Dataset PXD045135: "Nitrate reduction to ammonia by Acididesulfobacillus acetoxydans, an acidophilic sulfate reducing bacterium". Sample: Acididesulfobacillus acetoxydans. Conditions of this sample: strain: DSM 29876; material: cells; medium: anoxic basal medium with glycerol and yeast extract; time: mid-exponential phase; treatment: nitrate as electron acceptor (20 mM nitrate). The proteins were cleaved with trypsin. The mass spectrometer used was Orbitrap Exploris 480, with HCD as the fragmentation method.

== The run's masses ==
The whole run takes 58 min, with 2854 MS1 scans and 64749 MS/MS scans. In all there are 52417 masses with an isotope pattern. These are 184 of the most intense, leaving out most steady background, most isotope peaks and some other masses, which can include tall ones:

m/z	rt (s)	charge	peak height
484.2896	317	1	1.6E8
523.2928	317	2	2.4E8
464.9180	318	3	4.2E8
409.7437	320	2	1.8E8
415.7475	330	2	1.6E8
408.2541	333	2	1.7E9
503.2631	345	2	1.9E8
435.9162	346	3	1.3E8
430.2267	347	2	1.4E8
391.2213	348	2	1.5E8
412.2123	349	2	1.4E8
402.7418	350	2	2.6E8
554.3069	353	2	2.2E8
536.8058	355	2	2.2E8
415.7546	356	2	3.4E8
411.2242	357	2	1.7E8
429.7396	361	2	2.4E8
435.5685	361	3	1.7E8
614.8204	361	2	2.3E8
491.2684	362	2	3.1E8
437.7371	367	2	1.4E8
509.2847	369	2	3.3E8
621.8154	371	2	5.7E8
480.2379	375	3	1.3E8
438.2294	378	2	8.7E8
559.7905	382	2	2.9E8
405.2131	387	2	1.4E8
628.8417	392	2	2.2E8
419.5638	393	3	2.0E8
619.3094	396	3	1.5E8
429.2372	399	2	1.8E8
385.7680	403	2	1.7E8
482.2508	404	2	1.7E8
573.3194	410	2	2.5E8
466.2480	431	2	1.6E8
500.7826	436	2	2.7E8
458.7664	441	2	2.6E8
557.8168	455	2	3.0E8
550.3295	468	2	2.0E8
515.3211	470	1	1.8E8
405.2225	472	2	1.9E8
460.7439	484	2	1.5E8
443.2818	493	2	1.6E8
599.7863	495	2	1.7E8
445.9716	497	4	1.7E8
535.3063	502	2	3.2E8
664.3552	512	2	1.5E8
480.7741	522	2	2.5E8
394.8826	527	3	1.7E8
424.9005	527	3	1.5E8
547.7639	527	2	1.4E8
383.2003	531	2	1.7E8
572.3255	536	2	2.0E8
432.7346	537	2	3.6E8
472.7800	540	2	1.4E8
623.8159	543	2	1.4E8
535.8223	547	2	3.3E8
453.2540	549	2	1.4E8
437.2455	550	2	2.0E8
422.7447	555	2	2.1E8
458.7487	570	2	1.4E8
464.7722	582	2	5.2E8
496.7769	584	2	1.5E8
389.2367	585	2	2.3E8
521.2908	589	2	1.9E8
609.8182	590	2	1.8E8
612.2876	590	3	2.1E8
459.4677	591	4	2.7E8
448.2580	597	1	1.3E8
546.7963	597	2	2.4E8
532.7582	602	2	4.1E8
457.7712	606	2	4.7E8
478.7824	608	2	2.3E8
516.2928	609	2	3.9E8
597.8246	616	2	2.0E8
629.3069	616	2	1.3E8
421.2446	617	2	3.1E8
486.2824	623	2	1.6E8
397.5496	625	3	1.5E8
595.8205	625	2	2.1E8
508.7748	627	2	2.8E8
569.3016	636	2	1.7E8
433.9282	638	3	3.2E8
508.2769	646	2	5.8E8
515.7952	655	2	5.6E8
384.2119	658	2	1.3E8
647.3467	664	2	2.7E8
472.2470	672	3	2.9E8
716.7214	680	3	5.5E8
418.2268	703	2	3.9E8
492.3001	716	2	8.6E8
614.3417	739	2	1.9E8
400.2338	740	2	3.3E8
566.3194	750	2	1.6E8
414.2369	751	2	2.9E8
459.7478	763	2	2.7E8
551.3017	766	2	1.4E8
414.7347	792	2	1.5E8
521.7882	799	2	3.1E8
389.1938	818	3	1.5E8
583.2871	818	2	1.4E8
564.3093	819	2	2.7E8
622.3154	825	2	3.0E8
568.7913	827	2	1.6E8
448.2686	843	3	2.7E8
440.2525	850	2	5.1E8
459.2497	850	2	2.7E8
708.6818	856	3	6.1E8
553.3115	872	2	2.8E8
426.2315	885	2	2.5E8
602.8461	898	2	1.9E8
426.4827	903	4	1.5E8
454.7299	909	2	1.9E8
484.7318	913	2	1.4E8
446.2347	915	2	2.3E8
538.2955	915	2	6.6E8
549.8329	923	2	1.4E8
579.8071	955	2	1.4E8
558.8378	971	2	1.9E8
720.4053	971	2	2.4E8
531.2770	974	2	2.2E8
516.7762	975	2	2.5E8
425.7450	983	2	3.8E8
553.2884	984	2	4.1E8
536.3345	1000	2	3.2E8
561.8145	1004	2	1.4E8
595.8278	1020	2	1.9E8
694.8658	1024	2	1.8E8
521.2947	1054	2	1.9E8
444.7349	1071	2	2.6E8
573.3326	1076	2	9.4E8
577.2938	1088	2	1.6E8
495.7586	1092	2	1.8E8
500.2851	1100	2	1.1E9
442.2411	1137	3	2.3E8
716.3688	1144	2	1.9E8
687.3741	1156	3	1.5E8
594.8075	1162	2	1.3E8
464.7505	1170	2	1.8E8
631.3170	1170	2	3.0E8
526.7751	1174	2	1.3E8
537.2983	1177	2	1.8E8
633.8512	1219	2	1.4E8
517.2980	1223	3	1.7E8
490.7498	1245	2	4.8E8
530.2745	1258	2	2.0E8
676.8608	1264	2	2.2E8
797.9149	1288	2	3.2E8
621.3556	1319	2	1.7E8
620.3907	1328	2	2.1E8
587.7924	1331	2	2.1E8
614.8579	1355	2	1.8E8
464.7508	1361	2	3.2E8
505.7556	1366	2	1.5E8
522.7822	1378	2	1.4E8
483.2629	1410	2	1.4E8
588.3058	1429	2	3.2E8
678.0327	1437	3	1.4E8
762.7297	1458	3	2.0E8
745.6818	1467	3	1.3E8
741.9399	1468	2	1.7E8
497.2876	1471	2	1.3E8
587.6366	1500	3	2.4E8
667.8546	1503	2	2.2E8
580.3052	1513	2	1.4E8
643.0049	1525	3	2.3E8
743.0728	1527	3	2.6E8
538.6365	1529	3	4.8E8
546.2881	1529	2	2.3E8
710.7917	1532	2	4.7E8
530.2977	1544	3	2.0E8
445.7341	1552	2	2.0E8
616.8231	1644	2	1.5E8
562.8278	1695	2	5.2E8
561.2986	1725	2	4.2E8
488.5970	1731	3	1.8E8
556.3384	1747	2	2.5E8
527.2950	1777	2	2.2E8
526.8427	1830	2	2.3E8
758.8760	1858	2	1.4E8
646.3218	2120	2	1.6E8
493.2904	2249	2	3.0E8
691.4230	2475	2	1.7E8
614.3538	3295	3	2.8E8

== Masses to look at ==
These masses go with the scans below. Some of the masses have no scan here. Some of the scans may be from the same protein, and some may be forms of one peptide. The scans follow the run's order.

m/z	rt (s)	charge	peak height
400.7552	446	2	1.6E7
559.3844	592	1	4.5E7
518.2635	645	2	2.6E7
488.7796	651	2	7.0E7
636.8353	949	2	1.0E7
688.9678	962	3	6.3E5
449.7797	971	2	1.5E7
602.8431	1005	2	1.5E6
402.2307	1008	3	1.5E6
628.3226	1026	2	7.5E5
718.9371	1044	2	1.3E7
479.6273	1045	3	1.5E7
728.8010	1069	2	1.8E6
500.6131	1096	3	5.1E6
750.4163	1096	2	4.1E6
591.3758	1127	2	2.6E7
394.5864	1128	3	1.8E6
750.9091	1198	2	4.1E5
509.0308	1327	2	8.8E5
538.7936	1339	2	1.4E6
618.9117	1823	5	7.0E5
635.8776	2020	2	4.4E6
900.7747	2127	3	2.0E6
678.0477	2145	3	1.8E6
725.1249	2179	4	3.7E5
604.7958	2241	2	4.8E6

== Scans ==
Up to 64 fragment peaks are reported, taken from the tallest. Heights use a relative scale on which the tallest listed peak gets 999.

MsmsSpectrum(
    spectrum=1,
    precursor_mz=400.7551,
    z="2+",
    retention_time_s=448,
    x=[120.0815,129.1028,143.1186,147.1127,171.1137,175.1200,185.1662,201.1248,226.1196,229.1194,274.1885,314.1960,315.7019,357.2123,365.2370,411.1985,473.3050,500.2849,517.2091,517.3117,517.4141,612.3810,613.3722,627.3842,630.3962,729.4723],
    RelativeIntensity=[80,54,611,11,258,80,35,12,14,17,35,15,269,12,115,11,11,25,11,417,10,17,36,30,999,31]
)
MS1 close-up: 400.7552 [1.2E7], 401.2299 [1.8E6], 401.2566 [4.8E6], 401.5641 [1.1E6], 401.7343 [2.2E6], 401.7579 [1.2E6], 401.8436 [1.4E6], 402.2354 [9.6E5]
Candidate sequences: {"AVLDKVR": "fairly high"}
Identified fragments:
m/z 630.3962: y5
m/z 143.1186: a2
m/z 517.3117: y4
m/z 315.7019: y5^2
m/z 171.1137: b2
m/z 365.2370: y6^2
m/z 175.1200: y1
m/z 613.3722: y5-NH3
m/z 274.1885: y2
m/z 729.4723: y6
m/z 500.2849: y4-NH3
m/z 229.1194: int(LD)
m/z 612.3810: y5-H2O
m/z 357.2123: int(LDK)
m/z 201.1248: int(LD-CO)

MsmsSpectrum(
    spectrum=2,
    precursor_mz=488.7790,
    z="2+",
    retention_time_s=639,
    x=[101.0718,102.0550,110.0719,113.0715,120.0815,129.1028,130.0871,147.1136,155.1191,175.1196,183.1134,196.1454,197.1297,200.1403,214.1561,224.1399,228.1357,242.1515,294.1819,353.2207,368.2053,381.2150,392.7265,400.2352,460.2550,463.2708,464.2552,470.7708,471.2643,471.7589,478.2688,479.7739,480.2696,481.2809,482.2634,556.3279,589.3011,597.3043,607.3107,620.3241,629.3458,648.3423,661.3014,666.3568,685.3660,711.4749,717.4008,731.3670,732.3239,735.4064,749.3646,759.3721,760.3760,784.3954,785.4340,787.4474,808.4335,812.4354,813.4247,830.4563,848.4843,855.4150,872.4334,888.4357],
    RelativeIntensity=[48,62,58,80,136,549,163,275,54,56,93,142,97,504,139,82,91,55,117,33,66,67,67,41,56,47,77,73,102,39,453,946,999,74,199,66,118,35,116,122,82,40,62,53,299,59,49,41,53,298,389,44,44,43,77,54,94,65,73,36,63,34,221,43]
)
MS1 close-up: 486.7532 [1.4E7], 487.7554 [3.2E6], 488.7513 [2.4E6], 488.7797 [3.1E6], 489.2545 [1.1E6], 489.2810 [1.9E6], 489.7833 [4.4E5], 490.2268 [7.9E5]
Candidate sequences: {"QLKEPSFK": "high"}
Identified fragments:
m/z 480.2696: prec-NH3^2
m/z 479.7739: prec-H2O^2
m/z 129.1028: y1-H2O
m/z 478.2688: y4
m/z 735.4064: y6
m/z 147.1136: y1
m/z 482.2634: b4-NH3
m/z 130.0871: y1-NH3
m/z 214.1561: a2
m/z 120.0815: Imm-F
m/z 589.3011: y5-H2O
m/z 294.1819: y2
m/z 607.3107: y5
m/z 224.1399: b2-H2O
m/z 481.2809: b4-H2O
m/z 813.4247: b7-NH3
m/z 381.2150: y3
m/z 368.2053: y6^2
m/z 812.4354: b7-H2O
m/z 848.4843: y7
m/z 102.0550: Imm-E
m/z 460.2550: y4-H2O
m/z 242.1515: b2
m/z 666.3568: b6-NH3
m/z 717.4008: y6-H2O
m/z 101.0718: a1
m/z 353.2207: b3-NH3

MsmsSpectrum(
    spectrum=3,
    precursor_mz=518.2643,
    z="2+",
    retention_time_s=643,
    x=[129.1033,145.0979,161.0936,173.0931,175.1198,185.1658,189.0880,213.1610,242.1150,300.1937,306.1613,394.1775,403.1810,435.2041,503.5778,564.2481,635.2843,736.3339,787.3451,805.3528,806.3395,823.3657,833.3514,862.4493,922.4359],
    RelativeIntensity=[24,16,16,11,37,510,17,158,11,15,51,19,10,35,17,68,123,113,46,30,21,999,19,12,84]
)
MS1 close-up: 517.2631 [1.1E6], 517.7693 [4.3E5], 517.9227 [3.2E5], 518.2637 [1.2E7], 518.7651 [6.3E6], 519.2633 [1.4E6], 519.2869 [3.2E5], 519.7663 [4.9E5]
Candidate sequences: {"LVSTAEEMR": "high"}
Identified fragments:
m/z 823.3657: y7
m/z 185.1658: a2
m/z 213.1610: b2
m/z 635.2843: y5
m/z 736.3339: y6
m/z 922.4359: y8
m/z 564.2481: y4
m/z 306.1613: y2
m/z 175.1198: y1
m/z 435.2041: y3
m/z 805.3528: y7-H2O
m/z 806.3395: y7-NH3
m/z 189.0880: int(ST)
m/z 161.0936: int(ST-CO)
m/z 145.0979: int(TA-CO)
m/z 300.1937: b3
m/z 173.0931: int(TA)
m/z 403.1810: y7-H2O^2

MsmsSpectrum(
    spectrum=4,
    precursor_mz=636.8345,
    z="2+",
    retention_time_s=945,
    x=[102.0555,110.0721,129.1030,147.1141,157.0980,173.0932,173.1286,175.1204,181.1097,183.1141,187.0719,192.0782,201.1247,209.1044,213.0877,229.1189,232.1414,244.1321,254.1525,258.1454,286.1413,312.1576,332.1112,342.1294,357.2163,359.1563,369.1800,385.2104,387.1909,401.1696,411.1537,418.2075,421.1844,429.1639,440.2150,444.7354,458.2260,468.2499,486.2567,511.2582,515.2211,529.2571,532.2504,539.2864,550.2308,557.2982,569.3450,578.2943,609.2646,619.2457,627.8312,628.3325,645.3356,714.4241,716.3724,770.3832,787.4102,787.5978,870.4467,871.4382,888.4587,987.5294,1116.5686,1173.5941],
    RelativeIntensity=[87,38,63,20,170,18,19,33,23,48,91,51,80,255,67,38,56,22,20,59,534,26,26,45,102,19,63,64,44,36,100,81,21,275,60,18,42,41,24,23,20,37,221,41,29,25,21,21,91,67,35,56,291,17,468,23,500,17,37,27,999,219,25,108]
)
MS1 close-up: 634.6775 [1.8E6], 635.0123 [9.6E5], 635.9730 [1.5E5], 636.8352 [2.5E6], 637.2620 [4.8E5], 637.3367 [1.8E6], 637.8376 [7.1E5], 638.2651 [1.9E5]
Candidate sequences: {"VGEVTAALNGEGR": "high"}
Identified fragments:
m/z 888.4587: y9
m/z 286.1413: b3
m/z 787.4102: y8
m/z 716.3724: y7
m/z 645.3356: y6
m/z 532.2504: y5
m/z 987.5294: y10
m/z 157.0980: b2
m/z 1173.5941: y12
m/z 357.2163: a4
m/z 187.0719: int(GE)
m/z 102.0555: Imm-E
m/z 418.2075: y4
m/z 201.1247: int(VT)
m/z 385.2104: b4
m/z 129.1030: a2
m/z 258.1454: a3
m/z 232.1414: y2
m/z 628.3325: b7
m/z 183.1141: int(VT-H2O)
m/z 387.1909: int(GEVT)
m/z 539.2864: b6-H2O
m/z 468.2499: b5-H2O
m/z 229.1189: int(EV)
m/z 870.4467: y9-H2O
m/z 627.8312: prec-H2O^2
m/z 175.1204: y1
m/z 871.4382: y9-NH3
m/z 1116.5686: y11
m/z 557.2982: b6
m/z 486.2567: b5
m/z 770.3832: y8-NH3
m/z 244.1321: int(TAA)
m/z 578.2943: y12-H2O^2
m/z 515.2211: y5-NH3
m/z 173.1286: int(VT-CO)
m/z 173.0932: int(TA)
m/z 444.7354: y9^2

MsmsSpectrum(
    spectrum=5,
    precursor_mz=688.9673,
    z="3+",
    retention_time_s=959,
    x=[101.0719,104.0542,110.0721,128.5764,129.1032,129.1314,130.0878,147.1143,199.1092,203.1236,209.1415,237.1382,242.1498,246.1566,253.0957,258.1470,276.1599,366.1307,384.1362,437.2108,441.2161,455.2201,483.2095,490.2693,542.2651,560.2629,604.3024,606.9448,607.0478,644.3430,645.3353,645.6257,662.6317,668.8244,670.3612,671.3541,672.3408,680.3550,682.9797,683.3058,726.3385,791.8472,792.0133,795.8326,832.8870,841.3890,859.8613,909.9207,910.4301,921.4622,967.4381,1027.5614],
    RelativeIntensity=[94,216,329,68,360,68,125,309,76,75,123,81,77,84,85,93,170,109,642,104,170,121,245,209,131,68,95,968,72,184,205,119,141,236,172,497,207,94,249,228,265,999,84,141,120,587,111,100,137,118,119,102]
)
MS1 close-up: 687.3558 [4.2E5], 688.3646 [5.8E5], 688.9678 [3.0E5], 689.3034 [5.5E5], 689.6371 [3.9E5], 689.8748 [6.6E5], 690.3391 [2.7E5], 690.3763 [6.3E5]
Candidate sequences: {"MDHVMDEMSRTEQQAEK": "high"}
Identified fragments:
m/z 791.8472: y13^2
m/z 384.1362: b3
m/z 841.3890: y14^2
m/z 129.1032: y1-H2O
m/z 110.0721: Imm-H
m/z 147.1143: y1
m/z 726.3385: y12^2
m/z 682.9797: prec-H2O^3
m/z 483.2095: b4
m/z 668.8244: y11^2
m/z 683.3058: prec-NH3^3
m/z 104.0542: Imm-M
m/z 276.1599: y2
m/z 795.8326: b13^2
m/z 910.4301: y15^2 isotope
m/z 130.0878: y1-NH3
m/z 209.1415: int(HV-CO)
m/z 832.8870: y14-NH3^2
m/z 967.4381: y16^2
m/z 859.8613: b14^2
m/z 366.1307: b3-H2O
m/z 909.9207: y15^2
m/z 604.3024: y10^2
m/z 101.0719: Imm-Q
m/z 258.1470: y2-H2O
m/z 253.0957: int(DH)
m/z 237.1382: int(HV)

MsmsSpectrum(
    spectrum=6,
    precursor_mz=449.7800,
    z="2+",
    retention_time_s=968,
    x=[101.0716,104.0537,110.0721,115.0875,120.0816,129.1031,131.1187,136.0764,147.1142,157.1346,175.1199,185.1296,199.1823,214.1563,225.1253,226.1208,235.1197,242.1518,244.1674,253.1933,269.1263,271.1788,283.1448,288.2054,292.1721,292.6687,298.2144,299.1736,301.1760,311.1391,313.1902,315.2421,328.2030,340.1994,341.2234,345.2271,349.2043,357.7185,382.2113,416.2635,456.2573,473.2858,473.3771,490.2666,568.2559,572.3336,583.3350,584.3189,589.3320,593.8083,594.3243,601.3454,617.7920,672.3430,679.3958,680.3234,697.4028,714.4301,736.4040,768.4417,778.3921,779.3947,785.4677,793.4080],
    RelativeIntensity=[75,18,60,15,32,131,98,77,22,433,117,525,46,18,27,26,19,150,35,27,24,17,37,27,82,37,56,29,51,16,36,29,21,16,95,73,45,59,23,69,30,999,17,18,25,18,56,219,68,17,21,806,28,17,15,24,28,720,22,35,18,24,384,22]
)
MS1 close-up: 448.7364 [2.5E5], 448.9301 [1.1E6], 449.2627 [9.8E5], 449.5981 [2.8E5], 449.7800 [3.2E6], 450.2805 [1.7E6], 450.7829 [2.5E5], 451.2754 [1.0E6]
Candidate sequences: {"LALQGAGIR": "high"}
Identified fragments:
m/z 473.2858: y5
m/z 601.3454: y6
m/z 714.4301: y7
m/z 185.1296: b2
m/z 157.1346: a2
m/z 785.4677: y8
m/z 584.3189: y6-NH3
m/z 242.1518: int(LQ)
m/z 175.1199: y1
m/z 101.0716: Imm-Q
m/z 345.2271: y3
m/z 416.2635: y4
m/z 357.7185: y7^2
m/z 298.2144: b3
m/z 301.1760: y6^2
m/z 349.2043: y7-NH3^2
m/z 313.1902: int(ALQ)
m/z 768.4417: y8-NH3
m/z 456.2573: y5-NH3
m/z 299.1736: int(LQG)
m/z 697.4028: y7-NH3
m/z 288.2054: y2
m/z 594.3243: b7-NH3
m/z 328.2030: y3-NH3
m/z 214.1563: int(LQ-CO)
m/z 271.1788: y2-NH3

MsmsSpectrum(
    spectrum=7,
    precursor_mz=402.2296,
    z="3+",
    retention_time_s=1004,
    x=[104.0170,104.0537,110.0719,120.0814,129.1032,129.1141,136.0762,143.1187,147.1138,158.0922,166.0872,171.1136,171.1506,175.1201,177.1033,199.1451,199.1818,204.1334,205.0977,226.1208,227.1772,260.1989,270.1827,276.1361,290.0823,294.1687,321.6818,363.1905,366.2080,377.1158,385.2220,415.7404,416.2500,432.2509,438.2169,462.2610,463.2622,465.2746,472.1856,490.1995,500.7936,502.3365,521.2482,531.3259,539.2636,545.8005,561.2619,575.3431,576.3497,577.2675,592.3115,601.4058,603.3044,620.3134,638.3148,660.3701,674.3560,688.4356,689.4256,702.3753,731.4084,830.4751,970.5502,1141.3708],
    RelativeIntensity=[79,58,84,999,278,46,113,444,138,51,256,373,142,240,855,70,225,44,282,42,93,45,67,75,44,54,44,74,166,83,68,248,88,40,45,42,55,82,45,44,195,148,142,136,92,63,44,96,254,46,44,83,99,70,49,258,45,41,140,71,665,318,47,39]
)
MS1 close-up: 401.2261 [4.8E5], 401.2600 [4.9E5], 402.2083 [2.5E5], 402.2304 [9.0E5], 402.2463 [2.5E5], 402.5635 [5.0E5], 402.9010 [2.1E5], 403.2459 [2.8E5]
Candidate sequences: {"GFAVVAEEVRK": "high"}
Identified fragments:
m/z 120.0814: Imm-F
m/z 177.1033: a2
m/z 731.4084: y6
m/z 143.1187: int(AV-CO)
m/z 171.1136: int(AV)
m/z 830.4751: y7
m/z 205.0977: b2
m/z 129.1032: y1-H2O
m/z 660.3701: y5
m/z 415.7404: y7^2
m/z 500.7936: y9^2
m/z 366.2080: y6^2
m/z 171.1506: int(VV-CO)
m/z 147.1138: y1
m/z 531.3259: y4
m/z 465.2746: y8^2
m/z 276.1361: b3
m/z 199.1451: int(VV)
m/z 385.2220: int(EVR)
m/z 270.1827: int(AVV)
m/z 129.1141: Imm-R
m/z 674.3560: b7
m/z 321.6818: y5-H2O^2

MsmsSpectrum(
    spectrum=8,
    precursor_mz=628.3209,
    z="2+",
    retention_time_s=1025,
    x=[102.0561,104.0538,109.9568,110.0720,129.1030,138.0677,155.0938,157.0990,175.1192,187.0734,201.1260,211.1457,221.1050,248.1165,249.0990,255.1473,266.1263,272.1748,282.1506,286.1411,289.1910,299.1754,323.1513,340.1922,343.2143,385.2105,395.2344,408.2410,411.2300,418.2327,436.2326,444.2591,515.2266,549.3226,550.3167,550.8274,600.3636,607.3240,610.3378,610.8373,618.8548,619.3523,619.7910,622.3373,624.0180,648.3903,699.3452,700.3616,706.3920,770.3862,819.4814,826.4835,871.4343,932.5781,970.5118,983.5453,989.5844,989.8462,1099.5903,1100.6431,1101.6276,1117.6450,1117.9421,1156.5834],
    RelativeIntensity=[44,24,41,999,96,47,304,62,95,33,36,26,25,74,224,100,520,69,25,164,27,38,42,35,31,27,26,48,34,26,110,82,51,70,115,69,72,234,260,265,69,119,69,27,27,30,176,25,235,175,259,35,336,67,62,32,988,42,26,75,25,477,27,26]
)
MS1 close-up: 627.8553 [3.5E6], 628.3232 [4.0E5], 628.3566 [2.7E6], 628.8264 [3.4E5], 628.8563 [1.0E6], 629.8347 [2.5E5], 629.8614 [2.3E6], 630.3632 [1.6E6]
Relative to scan 4, the neutral mass is about 17.03 Da lighter. The peaks in common include scan 4's b2, b3, b4 and y1. Moved by the same mass: scan 4's y5 to 515.2266, y7 to 699.3452, y8 to 770.3862, y9 to 871.4343, y10 to 970.5118.
Candidate sequences: {"VGEVTAALN[-17.0265]GEGR": "medium"}
Identified fragments:
m/z 871.4343: y9
m/z 699.3452: y7
m/z 770.3862: y8
m/z 286.1411: b3
m/z 129.1030: a2
m/z 175.1192: y1
m/z 970.5118: y10
m/z 157.0990: b2
m/z 515.2266: y5
m/z 102.0561: Imm-E
m/z 385.2105: b4
m/z 1156.5834: y12

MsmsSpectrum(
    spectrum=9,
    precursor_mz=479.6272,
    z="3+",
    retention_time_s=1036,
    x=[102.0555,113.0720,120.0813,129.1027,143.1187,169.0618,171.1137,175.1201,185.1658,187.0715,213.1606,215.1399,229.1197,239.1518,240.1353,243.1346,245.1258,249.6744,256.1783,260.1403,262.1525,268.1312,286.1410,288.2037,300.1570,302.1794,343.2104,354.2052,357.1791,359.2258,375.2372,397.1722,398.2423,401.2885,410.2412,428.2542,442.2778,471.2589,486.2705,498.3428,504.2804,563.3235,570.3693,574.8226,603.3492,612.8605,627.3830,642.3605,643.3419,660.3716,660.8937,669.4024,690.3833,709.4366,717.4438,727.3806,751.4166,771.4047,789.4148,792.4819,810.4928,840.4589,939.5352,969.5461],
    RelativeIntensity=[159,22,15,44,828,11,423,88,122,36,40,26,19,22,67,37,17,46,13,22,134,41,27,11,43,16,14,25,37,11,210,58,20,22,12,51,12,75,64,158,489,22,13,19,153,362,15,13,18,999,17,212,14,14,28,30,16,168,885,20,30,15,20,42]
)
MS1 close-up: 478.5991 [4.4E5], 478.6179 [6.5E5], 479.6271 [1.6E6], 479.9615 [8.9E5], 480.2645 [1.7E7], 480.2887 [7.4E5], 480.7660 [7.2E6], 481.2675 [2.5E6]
Candidate sequences: {"VLVRPSGTEPLIR": "high"}
Identified fragments:
m/z 612.8605: y11^2
m/z 669.4024: y12^2
m/z 102.0555: Imm-E
m/z 498.3428: y4
m/z 185.1658: a2
m/z 175.1201: y1
m/z 249.6744: y4^2
m/z 969.5461: y9
m/z 213.1606: b2
m/z 810.4928: b8
m/z 563.3235: y10^2
m/z 401.2885: y3
m/z 792.4819: b8-H2O
m/z 939.5352: b9
m/z 660.8937: y12-NH3^2
m/z 627.3830: y5
m/z 709.4366: b7
m/z 288.2037: y2
Probably co-isolated: GLEGVELSR (2+), giving b2 171.1137, y2 262.1525, b3 300.1570, b4 357.1791, y3 375.2372, y4 504.2804, y5 603.3492, y6 660.3716, y7 789.4148

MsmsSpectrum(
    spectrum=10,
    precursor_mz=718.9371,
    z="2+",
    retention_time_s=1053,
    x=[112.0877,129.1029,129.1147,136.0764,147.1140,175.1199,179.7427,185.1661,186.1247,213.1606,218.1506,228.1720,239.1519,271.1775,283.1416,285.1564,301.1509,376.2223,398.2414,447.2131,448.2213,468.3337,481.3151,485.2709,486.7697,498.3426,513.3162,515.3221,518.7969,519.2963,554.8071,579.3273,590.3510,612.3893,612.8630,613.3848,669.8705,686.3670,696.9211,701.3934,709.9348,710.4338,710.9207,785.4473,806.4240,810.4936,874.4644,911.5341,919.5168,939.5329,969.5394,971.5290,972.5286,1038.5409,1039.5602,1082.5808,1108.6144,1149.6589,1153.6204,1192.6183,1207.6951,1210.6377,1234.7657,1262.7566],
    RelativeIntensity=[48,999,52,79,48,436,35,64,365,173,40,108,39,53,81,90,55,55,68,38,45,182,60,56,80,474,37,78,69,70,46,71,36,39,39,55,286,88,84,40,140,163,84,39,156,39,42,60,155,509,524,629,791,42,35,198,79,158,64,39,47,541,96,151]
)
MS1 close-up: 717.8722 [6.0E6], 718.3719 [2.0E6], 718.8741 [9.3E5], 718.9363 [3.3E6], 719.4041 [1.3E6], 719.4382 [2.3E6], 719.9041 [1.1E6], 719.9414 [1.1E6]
The same neutral mass as scan 9, in a different charge state and at about the same time. The peaks in common include that scan's b2, b8, b9, y1, y4, y9 and y11^2.
Candidate sequences: {"VLVRPSGTEPLIR": "high"}
Identified fragments:
m/z 969.5394: y9
m/z 939.5329: b9
m/z 498.3426: y4
m/z 175.1199: y1
m/z 468.3337: b4
m/z 213.1606: b2
m/z 710.4338: prec-NH3^2
m/z 1149.6589: b11
m/z 1262.7566: b12
m/z 709.9348: prec-H2O^2
m/z 1234.7657: a12
m/z 1108.6144: y10-NH3
m/z 518.7969: b10^2
m/z 185.1661: a2
m/z 481.3151: y4-NH3
m/z 911.5341: a9
m/z 485.2709: y9^2
m/z 271.1775: y2-NH3
m/z 129.1147: Imm-R
m/z 112.0877: Imm-R-NH3
m/z 1207.6951: y11-NH3
m/z 554.8071: y10-NH3^2
m/z 810.4936: b8
m/z 785.4473: y7
m/z 612.8630: y11^2
Probably co-isolated: VKGAYLSETLSAAK (2+), giving y1 147.1140, y2 218.1506, b2 228.1720, y4 376.2223, b5 519.2963, y6 590.3510, y9 919.5168, y10 1082.5808, y11 1153.6204, y12 1210.6377

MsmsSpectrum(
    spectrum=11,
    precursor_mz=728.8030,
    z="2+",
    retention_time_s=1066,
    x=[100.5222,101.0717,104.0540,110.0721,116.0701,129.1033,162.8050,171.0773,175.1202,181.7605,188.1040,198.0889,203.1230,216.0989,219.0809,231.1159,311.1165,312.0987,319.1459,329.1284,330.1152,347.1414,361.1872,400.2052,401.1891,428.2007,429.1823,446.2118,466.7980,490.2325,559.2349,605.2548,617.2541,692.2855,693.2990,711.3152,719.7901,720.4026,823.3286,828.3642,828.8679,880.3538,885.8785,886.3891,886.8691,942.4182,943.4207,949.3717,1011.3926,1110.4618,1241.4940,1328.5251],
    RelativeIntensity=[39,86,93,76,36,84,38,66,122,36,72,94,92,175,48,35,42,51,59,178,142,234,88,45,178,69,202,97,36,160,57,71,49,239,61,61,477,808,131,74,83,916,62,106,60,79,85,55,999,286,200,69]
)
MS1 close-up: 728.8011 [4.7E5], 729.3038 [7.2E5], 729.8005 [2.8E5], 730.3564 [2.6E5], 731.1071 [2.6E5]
Candidate sequences: {"QSMVMGMSDEGER": "high"}
Identified fragments:
m/z 1011.3926: y9
m/z 880.3538: y8
m/z 719.7901: prec-H2O^2
m/z 1110.4618: y10
m/z 692.2855: y6
m/z 347.1414: b3
m/z 429.1823: b4-NH3
m/z 1241.4940: y11
m/z 329.1284: b3-H2O
m/z 216.0989: b2
m/z 490.2325: y4
m/z 330.1152: b3-NH3
m/z 823.3286: y7
m/z 175.1202: y1
m/z 446.2118: b4
m/z 198.0889: b2-H2O
m/z 104.0540: Imm-M
m/z 203.1230: int(MV-CO)
m/z 361.1872: y3
m/z 101.0717: a1
m/z 188.1040: a2
m/z 605.2548: y5
m/z 1328.5251: y12
m/z 428.2007: b4-H2O
m/z 319.1459: a3
m/z 559.2349: b5-H2O
m/z 949.3717: b9-H2O
m/z 617.2541: b6-NH3
m/z 219.0809: int(SM)
m/z 231.1159: int(MV)

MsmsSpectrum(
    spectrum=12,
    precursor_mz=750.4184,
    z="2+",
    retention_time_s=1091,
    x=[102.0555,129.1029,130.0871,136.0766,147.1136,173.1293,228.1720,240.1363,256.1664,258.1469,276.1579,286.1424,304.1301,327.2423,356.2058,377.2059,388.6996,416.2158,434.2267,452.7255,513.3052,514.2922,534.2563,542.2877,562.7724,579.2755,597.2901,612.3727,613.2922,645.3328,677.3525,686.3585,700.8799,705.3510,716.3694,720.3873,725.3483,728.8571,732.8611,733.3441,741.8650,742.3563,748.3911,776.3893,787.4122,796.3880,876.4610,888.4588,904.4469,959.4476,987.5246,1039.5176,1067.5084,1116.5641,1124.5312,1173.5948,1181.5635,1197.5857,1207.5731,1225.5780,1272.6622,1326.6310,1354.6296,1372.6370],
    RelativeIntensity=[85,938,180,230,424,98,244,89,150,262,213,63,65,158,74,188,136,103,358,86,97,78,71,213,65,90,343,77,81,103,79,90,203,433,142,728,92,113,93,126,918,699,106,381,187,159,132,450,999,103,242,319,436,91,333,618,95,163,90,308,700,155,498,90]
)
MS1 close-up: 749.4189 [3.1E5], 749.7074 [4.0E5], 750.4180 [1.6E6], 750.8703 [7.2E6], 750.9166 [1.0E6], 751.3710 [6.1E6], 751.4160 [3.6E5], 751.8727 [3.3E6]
Against scan 4, this peptide measures about 227.17 Da heavier. Shared peaks include scan 4's y6, y7, y8, y9, y10, y11 and y12. Moved by the same mass: that scan's b3 to 513.3052 (b5 here), b4 to 612.3727 (b6 here).
Candidate sequences: {"VKVGEVTAALNGEGR": "high"}
Identified fragments:
m/z 1272.6622: y13
m/z 1173.5948: y12
m/z 888.4588: y9
m/z 228.1720: b2
m/z 987.5246: y10
m/z 700.8799: y14^2
m/z 787.4122: y8
m/z 327.2423: b3
m/z 256.1664: int(AAL)
m/z 716.3694: y7
m/z 645.3328: y6
m/z 513.3052: b5
m/z 1116.5641: y11
m/z 102.0555: Imm-E
m/z 612.3727: b6
m/z 286.1424: int(VGE)
Probably co-isolated: RGAAWYAQYGTEK (2+), giving y1 147.1136, y2 276.1579, b4 356.2058, y3 377.2059, y4 434.2267, b5 542.2877, y5 597.2901, b6 705.3510, y6 725.3483, b7 776.3893, y7 796.3880, b8 904.4469, y8 959.4476, b9 1067.5084, b10 1124.5312, b11 1225.5780, b12 1354.6296

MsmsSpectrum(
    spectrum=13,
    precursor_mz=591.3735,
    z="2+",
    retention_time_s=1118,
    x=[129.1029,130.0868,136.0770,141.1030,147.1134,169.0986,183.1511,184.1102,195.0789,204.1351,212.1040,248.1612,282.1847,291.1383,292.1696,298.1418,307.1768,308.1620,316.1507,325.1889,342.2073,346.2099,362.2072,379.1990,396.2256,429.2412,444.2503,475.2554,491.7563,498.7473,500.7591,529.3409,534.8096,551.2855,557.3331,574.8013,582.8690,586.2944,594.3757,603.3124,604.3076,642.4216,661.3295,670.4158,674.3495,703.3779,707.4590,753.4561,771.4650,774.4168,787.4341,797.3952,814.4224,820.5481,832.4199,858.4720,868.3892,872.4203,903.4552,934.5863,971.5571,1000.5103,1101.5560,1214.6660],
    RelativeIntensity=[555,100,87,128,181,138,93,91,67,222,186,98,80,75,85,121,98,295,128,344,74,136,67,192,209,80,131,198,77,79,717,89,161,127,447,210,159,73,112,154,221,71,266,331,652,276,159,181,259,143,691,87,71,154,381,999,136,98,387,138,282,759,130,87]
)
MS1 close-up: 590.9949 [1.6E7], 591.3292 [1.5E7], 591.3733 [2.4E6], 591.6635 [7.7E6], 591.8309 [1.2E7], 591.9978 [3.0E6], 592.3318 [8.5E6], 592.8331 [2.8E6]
Candidate sequences: {"RLPQVLLNTK": "fairly high"}
Identified fragments:
m/z 129.1029: y1-H2O
m/z 670.4158: y6-NH3
m/z 147.1134: y1
m/z 707.4590: b6
m/z 820.5481: b7
m/z 934.5863: b8
m/z 594.3757: b5
m/z 130.0868: y1-NH3
m/z 248.1612: y2
m/z 362.2072: y3
Probably co-isolated: KSDLILTPAEVERDGK (3+), giving y2 204.1351, b4 444.2503, b5 557.3331, y5 604.3076, y6 703.3779, b7 771.4650, y7 832.4199, y8 903.4552, y9 1000.5103, y10 1101.5560

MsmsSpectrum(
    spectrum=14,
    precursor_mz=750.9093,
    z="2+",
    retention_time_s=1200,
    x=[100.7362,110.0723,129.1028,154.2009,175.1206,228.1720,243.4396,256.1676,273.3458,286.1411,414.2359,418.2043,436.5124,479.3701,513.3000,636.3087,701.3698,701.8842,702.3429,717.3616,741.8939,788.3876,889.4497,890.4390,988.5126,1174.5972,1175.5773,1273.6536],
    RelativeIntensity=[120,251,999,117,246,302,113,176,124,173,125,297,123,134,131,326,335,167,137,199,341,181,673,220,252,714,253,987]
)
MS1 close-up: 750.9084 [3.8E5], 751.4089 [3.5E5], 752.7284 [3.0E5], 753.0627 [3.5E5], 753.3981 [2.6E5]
Relative to scan 12, the neutral mass is about 0.98 Da heavier. Shared peaks include that scan's b2 and b5. Moved by the same mass: scan 12's y7 to 717.3616, y8 to 788.3876, y9 to 889.4497, y10 to 988.5126, y12 to 1174.5972.
Candidate sequences: {"VKVGEVTAALN[+0.9840]GEGR": "fairly high"}
Identified fragments:
m/z 1273.6536: y13
m/z 1174.5972: y12
m/z 889.4497: y9
m/z 741.8939: prec-H2O^2
m/z 701.3698: y14^2
m/z 228.1720: b2
m/z 418.2043: y4
m/z 988.5126: y10
m/z 175.1206: y1
m/z 717.3616: y7
m/z 788.3876: y8
m/z 256.1676: int(AAL)
m/z 286.1411: int(VGE)
m/z 513.3000: b5
m/z 414.2359: int(KVGE)

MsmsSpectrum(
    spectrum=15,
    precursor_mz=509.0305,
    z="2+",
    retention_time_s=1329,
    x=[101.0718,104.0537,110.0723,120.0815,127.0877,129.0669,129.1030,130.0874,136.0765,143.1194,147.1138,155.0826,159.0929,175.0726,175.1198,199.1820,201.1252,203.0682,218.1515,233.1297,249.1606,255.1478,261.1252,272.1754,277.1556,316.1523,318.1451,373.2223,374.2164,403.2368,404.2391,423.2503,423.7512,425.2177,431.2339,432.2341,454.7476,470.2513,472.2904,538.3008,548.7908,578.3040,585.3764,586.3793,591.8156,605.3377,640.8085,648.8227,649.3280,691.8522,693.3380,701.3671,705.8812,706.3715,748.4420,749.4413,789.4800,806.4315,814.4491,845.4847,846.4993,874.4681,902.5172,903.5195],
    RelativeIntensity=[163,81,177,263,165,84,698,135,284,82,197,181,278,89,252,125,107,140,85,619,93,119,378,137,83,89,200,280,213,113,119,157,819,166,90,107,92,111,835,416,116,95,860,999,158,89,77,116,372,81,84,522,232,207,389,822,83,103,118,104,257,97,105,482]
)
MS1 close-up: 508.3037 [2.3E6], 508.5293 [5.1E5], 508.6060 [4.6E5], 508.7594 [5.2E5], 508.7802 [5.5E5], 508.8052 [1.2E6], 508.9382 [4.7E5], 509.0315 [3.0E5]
Candidate sequences: unidentified

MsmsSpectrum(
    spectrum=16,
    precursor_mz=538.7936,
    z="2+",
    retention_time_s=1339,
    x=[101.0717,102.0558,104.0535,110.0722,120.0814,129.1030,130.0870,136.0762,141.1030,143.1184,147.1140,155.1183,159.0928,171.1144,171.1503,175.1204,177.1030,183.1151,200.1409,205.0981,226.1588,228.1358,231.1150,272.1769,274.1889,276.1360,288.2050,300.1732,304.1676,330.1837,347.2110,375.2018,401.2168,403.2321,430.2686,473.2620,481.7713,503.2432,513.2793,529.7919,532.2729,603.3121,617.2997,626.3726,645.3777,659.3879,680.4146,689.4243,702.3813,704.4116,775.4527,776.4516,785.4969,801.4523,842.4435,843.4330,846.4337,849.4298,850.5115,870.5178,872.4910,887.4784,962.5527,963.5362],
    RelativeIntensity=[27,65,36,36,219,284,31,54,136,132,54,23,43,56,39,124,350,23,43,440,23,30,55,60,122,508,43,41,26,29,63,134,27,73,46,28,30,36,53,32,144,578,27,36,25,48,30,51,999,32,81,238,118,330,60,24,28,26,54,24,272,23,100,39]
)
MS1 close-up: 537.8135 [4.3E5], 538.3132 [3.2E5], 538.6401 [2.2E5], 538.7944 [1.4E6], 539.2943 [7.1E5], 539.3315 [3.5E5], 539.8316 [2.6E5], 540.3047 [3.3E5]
Compared with scan 7, this peptide measures about 128.09 Da lighter. Shared peaks include scan 7's b2 and b3. Moved by the same mass: scan 7's y4 to 403.2321 (y3 here), y5 to 532.2729 (y4 here), y6 to 603.3121 (y5 here), y7 to 702.3813 (y6 here).
Candidate sequences: {"GFAVVAEEVR": "high"}
Identified fragments:
m/z 702.3813: y6
m/z 603.3121: y5
m/z 276.1360: b3
m/z 205.0981: b2
m/z 177.1030: a2
m/z 801.4523: y7
m/z 872.4910: y8
m/z 120.0814: Imm-F
m/z 532.2729: y4
m/z 375.2018: b4
m/z 143.1184: int(AV-CO)
m/z 175.1204: y1
m/z 274.1889: y2
m/z 403.2321: y3
m/z 102.0558: Imm-E
m/z 347.2110: a4
m/z 171.1144: int(AV)
m/z 529.7919: prec-H2O^2

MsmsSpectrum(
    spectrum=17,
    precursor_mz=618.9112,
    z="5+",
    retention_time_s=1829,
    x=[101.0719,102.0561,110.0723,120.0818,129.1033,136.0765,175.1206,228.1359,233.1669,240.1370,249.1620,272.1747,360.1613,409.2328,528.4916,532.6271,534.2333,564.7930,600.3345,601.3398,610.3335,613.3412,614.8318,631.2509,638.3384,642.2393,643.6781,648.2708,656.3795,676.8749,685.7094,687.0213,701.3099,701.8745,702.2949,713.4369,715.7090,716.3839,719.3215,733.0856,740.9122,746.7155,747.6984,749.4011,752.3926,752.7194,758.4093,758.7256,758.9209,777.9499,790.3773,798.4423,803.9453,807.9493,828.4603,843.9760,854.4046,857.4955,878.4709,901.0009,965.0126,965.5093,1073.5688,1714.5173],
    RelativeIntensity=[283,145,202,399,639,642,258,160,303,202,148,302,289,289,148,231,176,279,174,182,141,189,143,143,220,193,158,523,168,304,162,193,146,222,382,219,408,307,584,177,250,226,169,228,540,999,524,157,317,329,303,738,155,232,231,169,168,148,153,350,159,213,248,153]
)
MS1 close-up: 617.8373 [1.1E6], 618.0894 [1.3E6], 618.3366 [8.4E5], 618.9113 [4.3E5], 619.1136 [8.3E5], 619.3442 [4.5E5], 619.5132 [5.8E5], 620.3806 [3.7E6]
Candidate sequences: {"QNYQNAVQSEENAVIKDMSIYQKHPR": "fairly high"}
Identified fragments:
m/z 136.0765: Imm-Y
m/z 719.3215: b6
m/z 758.4093: y12^2
m/z 648.2708: b5
m/z 715.7090: y18^3
m/z 702.2949: b6-NH3
m/z 272.1747: y2
m/z 409.2328: y3
m/z 101.0719: a1
m/z 175.1206: y1
m/z 807.9493: y13^2
m/z 828.4603: y6
m/z 749.4011: y12-H2O^2
m/z 701.8745: y11^2
m/z 965.5093: y16^2 isotope
m/z 110.0723: Imm-H
m/z 534.2333: b4
m/z 965.0126: y16^2
m/z 643.6781: y16^3
m/z 701.3099: b6-H2O
m/z 102.0561: Imm-E
m/z 631.2509: b5-NH3

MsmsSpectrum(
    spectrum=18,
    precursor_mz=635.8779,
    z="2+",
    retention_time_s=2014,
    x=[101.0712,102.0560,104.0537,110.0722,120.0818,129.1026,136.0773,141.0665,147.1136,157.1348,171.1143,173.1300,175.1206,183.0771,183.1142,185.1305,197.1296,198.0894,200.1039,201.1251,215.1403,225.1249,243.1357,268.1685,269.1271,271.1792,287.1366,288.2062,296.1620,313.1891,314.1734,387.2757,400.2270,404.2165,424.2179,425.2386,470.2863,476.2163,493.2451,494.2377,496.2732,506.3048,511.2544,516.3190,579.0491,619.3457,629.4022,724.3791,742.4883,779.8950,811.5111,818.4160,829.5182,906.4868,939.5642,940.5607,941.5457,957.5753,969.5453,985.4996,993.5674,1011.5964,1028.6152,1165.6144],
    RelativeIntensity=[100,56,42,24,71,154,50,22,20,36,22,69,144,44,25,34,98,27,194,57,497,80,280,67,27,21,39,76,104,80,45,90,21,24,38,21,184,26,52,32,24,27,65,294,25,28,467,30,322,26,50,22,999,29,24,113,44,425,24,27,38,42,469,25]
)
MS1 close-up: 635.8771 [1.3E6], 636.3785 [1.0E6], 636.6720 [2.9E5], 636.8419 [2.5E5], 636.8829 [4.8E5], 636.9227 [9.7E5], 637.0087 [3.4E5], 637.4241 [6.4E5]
Candidate sequences: {"ELAQSLIEVIR": "high"}
Identified fragments:
m/z 829.5182: y7
m/z 215.1403: a2
m/z 1028.6152: y9
m/z 629.4022: y5
m/z 957.5753: y8
m/z 742.4883: y6
m/z 516.3190: y4
m/z 243.1357: b2
m/z 200.1039: int(AQ)
m/z 470.2863: y8-H2O^2
m/z 175.1206: y1
m/z 940.5607: y8-NH3
m/z 296.1620: b3-H2O
m/z 101.0712: Imm-Q
m/z 387.2757: y3
m/z 225.1249: b2-H2O
m/z 313.1891: int(LAQ)
m/z 288.2062: y2
m/z 173.1300: int(SL-CO)
m/z 511.2544: b5-H2O
m/z 201.1251: int(SL)
m/z 102.0560: a1
m/z 811.5111: y7-H2O
m/z 314.1734: b3
m/z 1011.5964: y9-NH3
m/z 287.1366: int(AQS)
m/z 424.2179: b4-H2O
m/z 157.1348: int(LA-CO)
m/z 185.1305: int(LA)
m/z 269.1271: int(AQS-H2O)
m/z 506.3048: y9-NH3^2
m/z 183.1142: int(SL-H2O)
m/z 939.5642: y8-H2O
m/z 271.1792: y2-NH3

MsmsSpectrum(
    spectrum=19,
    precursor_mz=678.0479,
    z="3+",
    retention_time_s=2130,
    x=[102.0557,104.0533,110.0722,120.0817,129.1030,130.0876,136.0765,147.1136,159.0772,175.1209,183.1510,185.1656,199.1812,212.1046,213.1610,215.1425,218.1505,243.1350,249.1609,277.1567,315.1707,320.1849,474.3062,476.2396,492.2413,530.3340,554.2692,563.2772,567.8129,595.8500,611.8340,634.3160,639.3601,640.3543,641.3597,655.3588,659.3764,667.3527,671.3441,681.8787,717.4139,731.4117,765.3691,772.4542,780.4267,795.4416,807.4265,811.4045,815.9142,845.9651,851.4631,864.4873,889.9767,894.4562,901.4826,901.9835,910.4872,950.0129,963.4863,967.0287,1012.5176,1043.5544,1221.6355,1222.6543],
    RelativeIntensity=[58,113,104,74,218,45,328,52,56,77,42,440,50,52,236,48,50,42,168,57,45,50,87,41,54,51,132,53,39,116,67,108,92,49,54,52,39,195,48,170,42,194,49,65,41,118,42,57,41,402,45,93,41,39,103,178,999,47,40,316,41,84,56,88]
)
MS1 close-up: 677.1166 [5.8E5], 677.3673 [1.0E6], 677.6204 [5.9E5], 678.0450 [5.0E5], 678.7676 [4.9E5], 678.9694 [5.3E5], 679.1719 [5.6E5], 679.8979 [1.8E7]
Candidate sequences: {"VLETQVGDRYVLEELLR": "high"}
Identified fragments:
m/z 910.4872: y15^2
m/z 185.1656: a2
m/z 845.9651: y14^2
m/z 136.0765: Imm-Y
m/z 967.0287: y16^2
m/z 213.1610: b2
m/z 731.4117: y12^2
m/z 901.9835: y15-H2O^2 isotope
m/z 681.8787: y11^2
m/z 795.4416: y13^2
m/z 595.8500: y9^2
m/z 901.4826: y15-H2O^2
m/z 175.1209: y1
m/z 772.4542: y6
m/z 102.0557: Imm-E
m/z 641.3597: y5-H2O
m/z 530.3340: y4
m/z 215.1425: int(LE-CO)
m/z 243.1350: int(LE)
m/z 659.3764: y5

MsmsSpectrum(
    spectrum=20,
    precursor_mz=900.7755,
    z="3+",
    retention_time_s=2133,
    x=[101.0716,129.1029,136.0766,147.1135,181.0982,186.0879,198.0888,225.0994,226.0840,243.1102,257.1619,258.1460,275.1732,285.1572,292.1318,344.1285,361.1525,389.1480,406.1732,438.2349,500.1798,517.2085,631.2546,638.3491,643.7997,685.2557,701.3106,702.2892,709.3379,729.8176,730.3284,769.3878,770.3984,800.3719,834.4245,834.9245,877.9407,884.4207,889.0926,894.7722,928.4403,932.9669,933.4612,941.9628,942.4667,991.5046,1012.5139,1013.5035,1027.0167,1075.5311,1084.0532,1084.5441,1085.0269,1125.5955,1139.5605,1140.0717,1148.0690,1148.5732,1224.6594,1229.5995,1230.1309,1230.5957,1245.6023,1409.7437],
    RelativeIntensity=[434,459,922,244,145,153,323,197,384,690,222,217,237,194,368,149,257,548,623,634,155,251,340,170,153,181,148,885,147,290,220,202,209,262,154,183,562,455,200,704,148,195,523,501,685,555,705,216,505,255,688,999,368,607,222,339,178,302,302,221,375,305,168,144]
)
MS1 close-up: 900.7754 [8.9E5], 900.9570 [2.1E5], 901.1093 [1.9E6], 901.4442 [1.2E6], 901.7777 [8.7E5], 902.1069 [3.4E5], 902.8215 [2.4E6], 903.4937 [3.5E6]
Candidate sequences: {"QNYQNAVQSEENAVIKDMSIYQK": "high"}
Identified fragments:
m/z 136.0766: Imm-Y
m/z 702.2892: b6-NH3
m/z 1012.5139: y8
m/z 894.7722: prec-H2O^3
m/z 243.1102: b2
m/z 1084.0532: y19^2
m/z 942.4667: y16^2 isotope
m/z 438.2349: y3
m/z 406.1732: b3
m/z 1125.5955: y9
m/z 877.9407: y15^2
m/z 991.5046: y17^2
m/z 389.1480: b3-NH3
m/z 933.4612: y16-NH3^2
m/z 1027.0167: y18^2
m/z 941.9628: y16^2
m/z 129.1029: y1-H2O
m/z 884.4207: y7
m/z 101.0716: a1
m/z 226.0840: b2-NH3
m/z 292.1318: int(YQ)
m/z 631.2546: b5-NH3
m/z 1140.0717: y20-NH3^2 isotope
m/z 1148.5732: y20^2 isotope
m/z 1224.6594: y10
m/z 800.3719: b7-H2O
m/z 1075.5311: y19-NH3^2
m/z 517.2085: b4-NH3
m/z 147.1135: y1
m/z 275.1732: y2
m/z 257.1619: y2-H2O
m/z 1139.5605: y20-NH3^2
m/z 1229.5995: y21^2
m/z 258.1460: y2-NH3
m/z 769.3878: y6
m/z 225.0994: b2-H2O
m/z 932.9669: y16-H2O^2
m/z 285.1572: int(NAV)
m/z 834.9245: y14^2 isotope
m/z 1148.0690: y20^2
m/z 638.3491: y5
m/z 834.4245: y14^2
m/z 186.0879: int(NA)
m/z 701.3106: b6-H2O
m/z 928.4403: b8-H2O
m/z 1409.7437: y12

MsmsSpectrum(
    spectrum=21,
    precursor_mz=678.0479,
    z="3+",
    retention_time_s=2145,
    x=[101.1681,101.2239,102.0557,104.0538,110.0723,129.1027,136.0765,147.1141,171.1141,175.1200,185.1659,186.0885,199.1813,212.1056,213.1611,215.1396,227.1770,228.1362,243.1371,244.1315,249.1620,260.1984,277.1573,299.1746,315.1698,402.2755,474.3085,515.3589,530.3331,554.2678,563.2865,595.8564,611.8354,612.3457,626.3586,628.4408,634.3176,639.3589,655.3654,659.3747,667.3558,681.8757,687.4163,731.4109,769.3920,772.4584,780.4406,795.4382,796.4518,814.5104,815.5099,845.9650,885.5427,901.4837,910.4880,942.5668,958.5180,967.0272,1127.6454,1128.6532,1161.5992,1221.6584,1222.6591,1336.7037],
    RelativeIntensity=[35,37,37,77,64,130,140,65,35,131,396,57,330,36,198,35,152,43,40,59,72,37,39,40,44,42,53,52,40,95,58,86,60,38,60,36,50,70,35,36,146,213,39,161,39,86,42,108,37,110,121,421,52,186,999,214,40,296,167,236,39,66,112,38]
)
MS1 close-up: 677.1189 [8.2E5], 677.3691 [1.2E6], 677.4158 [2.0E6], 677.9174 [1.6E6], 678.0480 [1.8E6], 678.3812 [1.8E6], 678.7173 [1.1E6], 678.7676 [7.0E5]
Same precursor as scan 19 and at about the same time. Recurring here: that scan's y6, y9^2, y11^2, y12^2, y13^2, y14^2, y15^2 and y16^2.
Candidate sequences: {"VLETQVGDRYVLEELLR": "high"}
Identified fragments:
m/z 910.4880: y15^2
m/z 845.9650: y14^2
m/z 185.1659: a2
m/z 967.0272: y16^2
m/z 681.8757: y11^2
m/z 213.1611: b2
m/z 901.4837: y15-H2O^2
m/z 731.4109: y12^2
m/z 136.0765: Imm-Y
m/z 175.1200: y1
m/z 795.4382: y13^2
m/z 772.4584: y6
m/z 595.8564: y9^2
m/z 228.1362: int(QV)
m/z 243.1371: int(LE)
m/z 958.5180: y16-NH3^2
m/z 530.3331: y4
m/z 1161.5992: b10
m/z 102.0557: Imm-E
m/z 659.3747: y5
m/z 215.1396: int(LE-CO)
Probably co-isolated: LLGQGAGEILAALK (2+), giving y1 147.1141, b2 227.1770, y2 260.1984, y4 402.2755, y5 515.3589, y6 628.4408, y8 814.5104, y9 885.5427, y10 942.5668, y12 1127.6454

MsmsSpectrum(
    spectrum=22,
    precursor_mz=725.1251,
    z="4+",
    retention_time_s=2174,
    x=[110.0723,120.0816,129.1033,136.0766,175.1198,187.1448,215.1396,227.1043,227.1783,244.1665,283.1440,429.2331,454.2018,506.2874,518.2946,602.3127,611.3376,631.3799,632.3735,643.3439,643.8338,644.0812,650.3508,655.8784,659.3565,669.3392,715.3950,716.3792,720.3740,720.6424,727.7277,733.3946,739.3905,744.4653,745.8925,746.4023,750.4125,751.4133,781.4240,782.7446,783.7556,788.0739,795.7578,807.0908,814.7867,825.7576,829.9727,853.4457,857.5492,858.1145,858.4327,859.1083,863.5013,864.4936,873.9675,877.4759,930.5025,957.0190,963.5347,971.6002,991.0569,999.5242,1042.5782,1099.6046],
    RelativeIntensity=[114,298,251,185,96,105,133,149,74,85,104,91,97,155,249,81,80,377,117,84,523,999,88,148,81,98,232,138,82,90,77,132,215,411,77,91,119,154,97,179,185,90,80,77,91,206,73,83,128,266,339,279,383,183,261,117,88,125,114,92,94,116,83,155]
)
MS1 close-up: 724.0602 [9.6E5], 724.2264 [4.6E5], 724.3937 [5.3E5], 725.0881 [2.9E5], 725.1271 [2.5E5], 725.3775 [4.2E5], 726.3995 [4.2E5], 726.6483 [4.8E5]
Candidate sequences: {"[-17.0265]-QLTPEMAFHLGQAGAYVLSKEHPHPR": "fairly high"}
Identified fragments:
m/z 644.0812: y23^4 isotope
m/z 643.8338: y23^4
m/z 120.0816: Imm-F
m/z 858.1145: y23^3
m/z 873.9675: y16^2
m/z 715.3950: y19^3
m/z 825.7576: y22^3
m/z 136.0766: Imm-Y
m/z 782.7446: y21^3
m/z 506.2874: y4
m/z 110.0723: Imm-H
m/z 781.4240: y14^2
m/z 175.1198: y1
m/z 930.5025: y17^2
m/z 643.3439: y5
m/z 745.8925: y13^2

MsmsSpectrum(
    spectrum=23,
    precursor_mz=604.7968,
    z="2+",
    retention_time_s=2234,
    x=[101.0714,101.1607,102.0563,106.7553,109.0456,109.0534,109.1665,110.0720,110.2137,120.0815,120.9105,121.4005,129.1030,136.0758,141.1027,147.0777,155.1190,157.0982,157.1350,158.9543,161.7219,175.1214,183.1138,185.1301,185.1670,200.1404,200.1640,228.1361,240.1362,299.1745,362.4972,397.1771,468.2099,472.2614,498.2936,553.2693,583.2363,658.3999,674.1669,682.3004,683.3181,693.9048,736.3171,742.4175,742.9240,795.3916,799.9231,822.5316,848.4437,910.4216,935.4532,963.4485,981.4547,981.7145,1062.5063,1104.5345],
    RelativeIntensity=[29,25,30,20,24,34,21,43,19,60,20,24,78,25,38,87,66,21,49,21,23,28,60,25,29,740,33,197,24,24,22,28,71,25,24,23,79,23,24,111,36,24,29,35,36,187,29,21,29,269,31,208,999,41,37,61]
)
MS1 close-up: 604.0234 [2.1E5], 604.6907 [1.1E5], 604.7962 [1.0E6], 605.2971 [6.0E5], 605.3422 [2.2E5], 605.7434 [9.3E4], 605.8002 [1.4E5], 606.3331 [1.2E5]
Candidate sequences: unknown

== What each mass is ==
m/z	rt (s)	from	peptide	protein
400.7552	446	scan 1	AVLDKVR	RNA polymerase sigma factor (A0A8S0VX47)
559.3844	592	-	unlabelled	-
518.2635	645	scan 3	LVSTAEEMR	Methyl-accepting chemotaxis (MCP) signaling domain protein (A0A8S0VVJ5)
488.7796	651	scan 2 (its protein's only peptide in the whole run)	QLKEPSFK	rpsZ (rests on one peptide)
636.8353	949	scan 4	VGEVTAALNGEGR	glmM
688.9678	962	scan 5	MDHVMDEMSRTEQQAEK	Methyl-accepting chemotaxis (MCP) signaling domain protein (A0A8S0VVJ5)
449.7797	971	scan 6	LALQGAGIR	glmM
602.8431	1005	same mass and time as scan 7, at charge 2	GFAVVAEEVRK	Methyl-accepting chemotaxis (MCP) signaling domain protein (A0A8S0VVJ5)
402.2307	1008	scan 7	GFAVVAEEVRK	Methyl-accepting chemotaxis (MCP) signaling domain protein (A0A8S0VVJ5)
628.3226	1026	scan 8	VGEVTAALN[-17.0265]GEGR (uncertain)	glmM, if the peptide is right
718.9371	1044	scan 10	VLVRPSGTEPLIR	glmM
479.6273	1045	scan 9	VLVRPSGTEPLIR	glmM
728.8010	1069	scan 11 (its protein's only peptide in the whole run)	QSMVMGMSDEGER	Major facilitator super MFS 1 (A0A8S0VX97) (rests on one peptide)
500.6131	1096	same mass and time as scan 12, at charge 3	VKVGEVTAALNGEGR	glmM
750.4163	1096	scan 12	VKVGEVTAALNGEGR	glmM
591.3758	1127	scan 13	RLPQVLLNTK	glmM
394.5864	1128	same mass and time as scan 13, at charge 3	RLPQVLLNTK	glmM
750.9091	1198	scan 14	VKVGEVTAALN[+0.9840]GEGR	glmM
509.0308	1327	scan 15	unlabelled	-
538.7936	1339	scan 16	GFAVVAEEVR	Methyl-accepting chemotaxis (MCP) signaling domain protein (A0A8S0VVJ5)
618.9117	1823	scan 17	QNYQNAVQSEENAVIKDMSIYQKHPR	Methyl-accepting chemotaxis (MCP) signaling domain protein (A0A8S0VVJ5)
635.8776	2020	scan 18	ELAQSLIEVIR	glmM
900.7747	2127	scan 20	QNYQNAVQSEENAVIKDMSIYQK	Methyl-accepting chemotaxis (MCP) signaling domain protein (A0A8S0VVJ5)
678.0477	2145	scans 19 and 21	VLETQVGDRYVLEELLR	glmM
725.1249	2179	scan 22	[-17.0265]-QLTPEMAFHLGQAGAYVLSKEHPHPR	glmM
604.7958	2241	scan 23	unlabelled	-

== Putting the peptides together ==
- Scans 3, 5, 7, 16, 17 and 20: 6 peptides of Methyl-accepting chemotaxis (MCP) signaling domain protein (DEACI_0269, A0A8S0VVJ5). These scans cover residues 85-110, 280-288, 326-342 and 426-436 of its 576 residues.
- Scans 4, 6, 9, 10, 12, 13, 14, 18, 19, 21 and 22: 8 peptides of Phosphoglucosamine mutase (glmM, A0A8S0WEQ4). These scans cover residues 17-42, 291-316, 367-376, 391-418 and 431-441 of its 449 residues. Scan 8 may belong here too.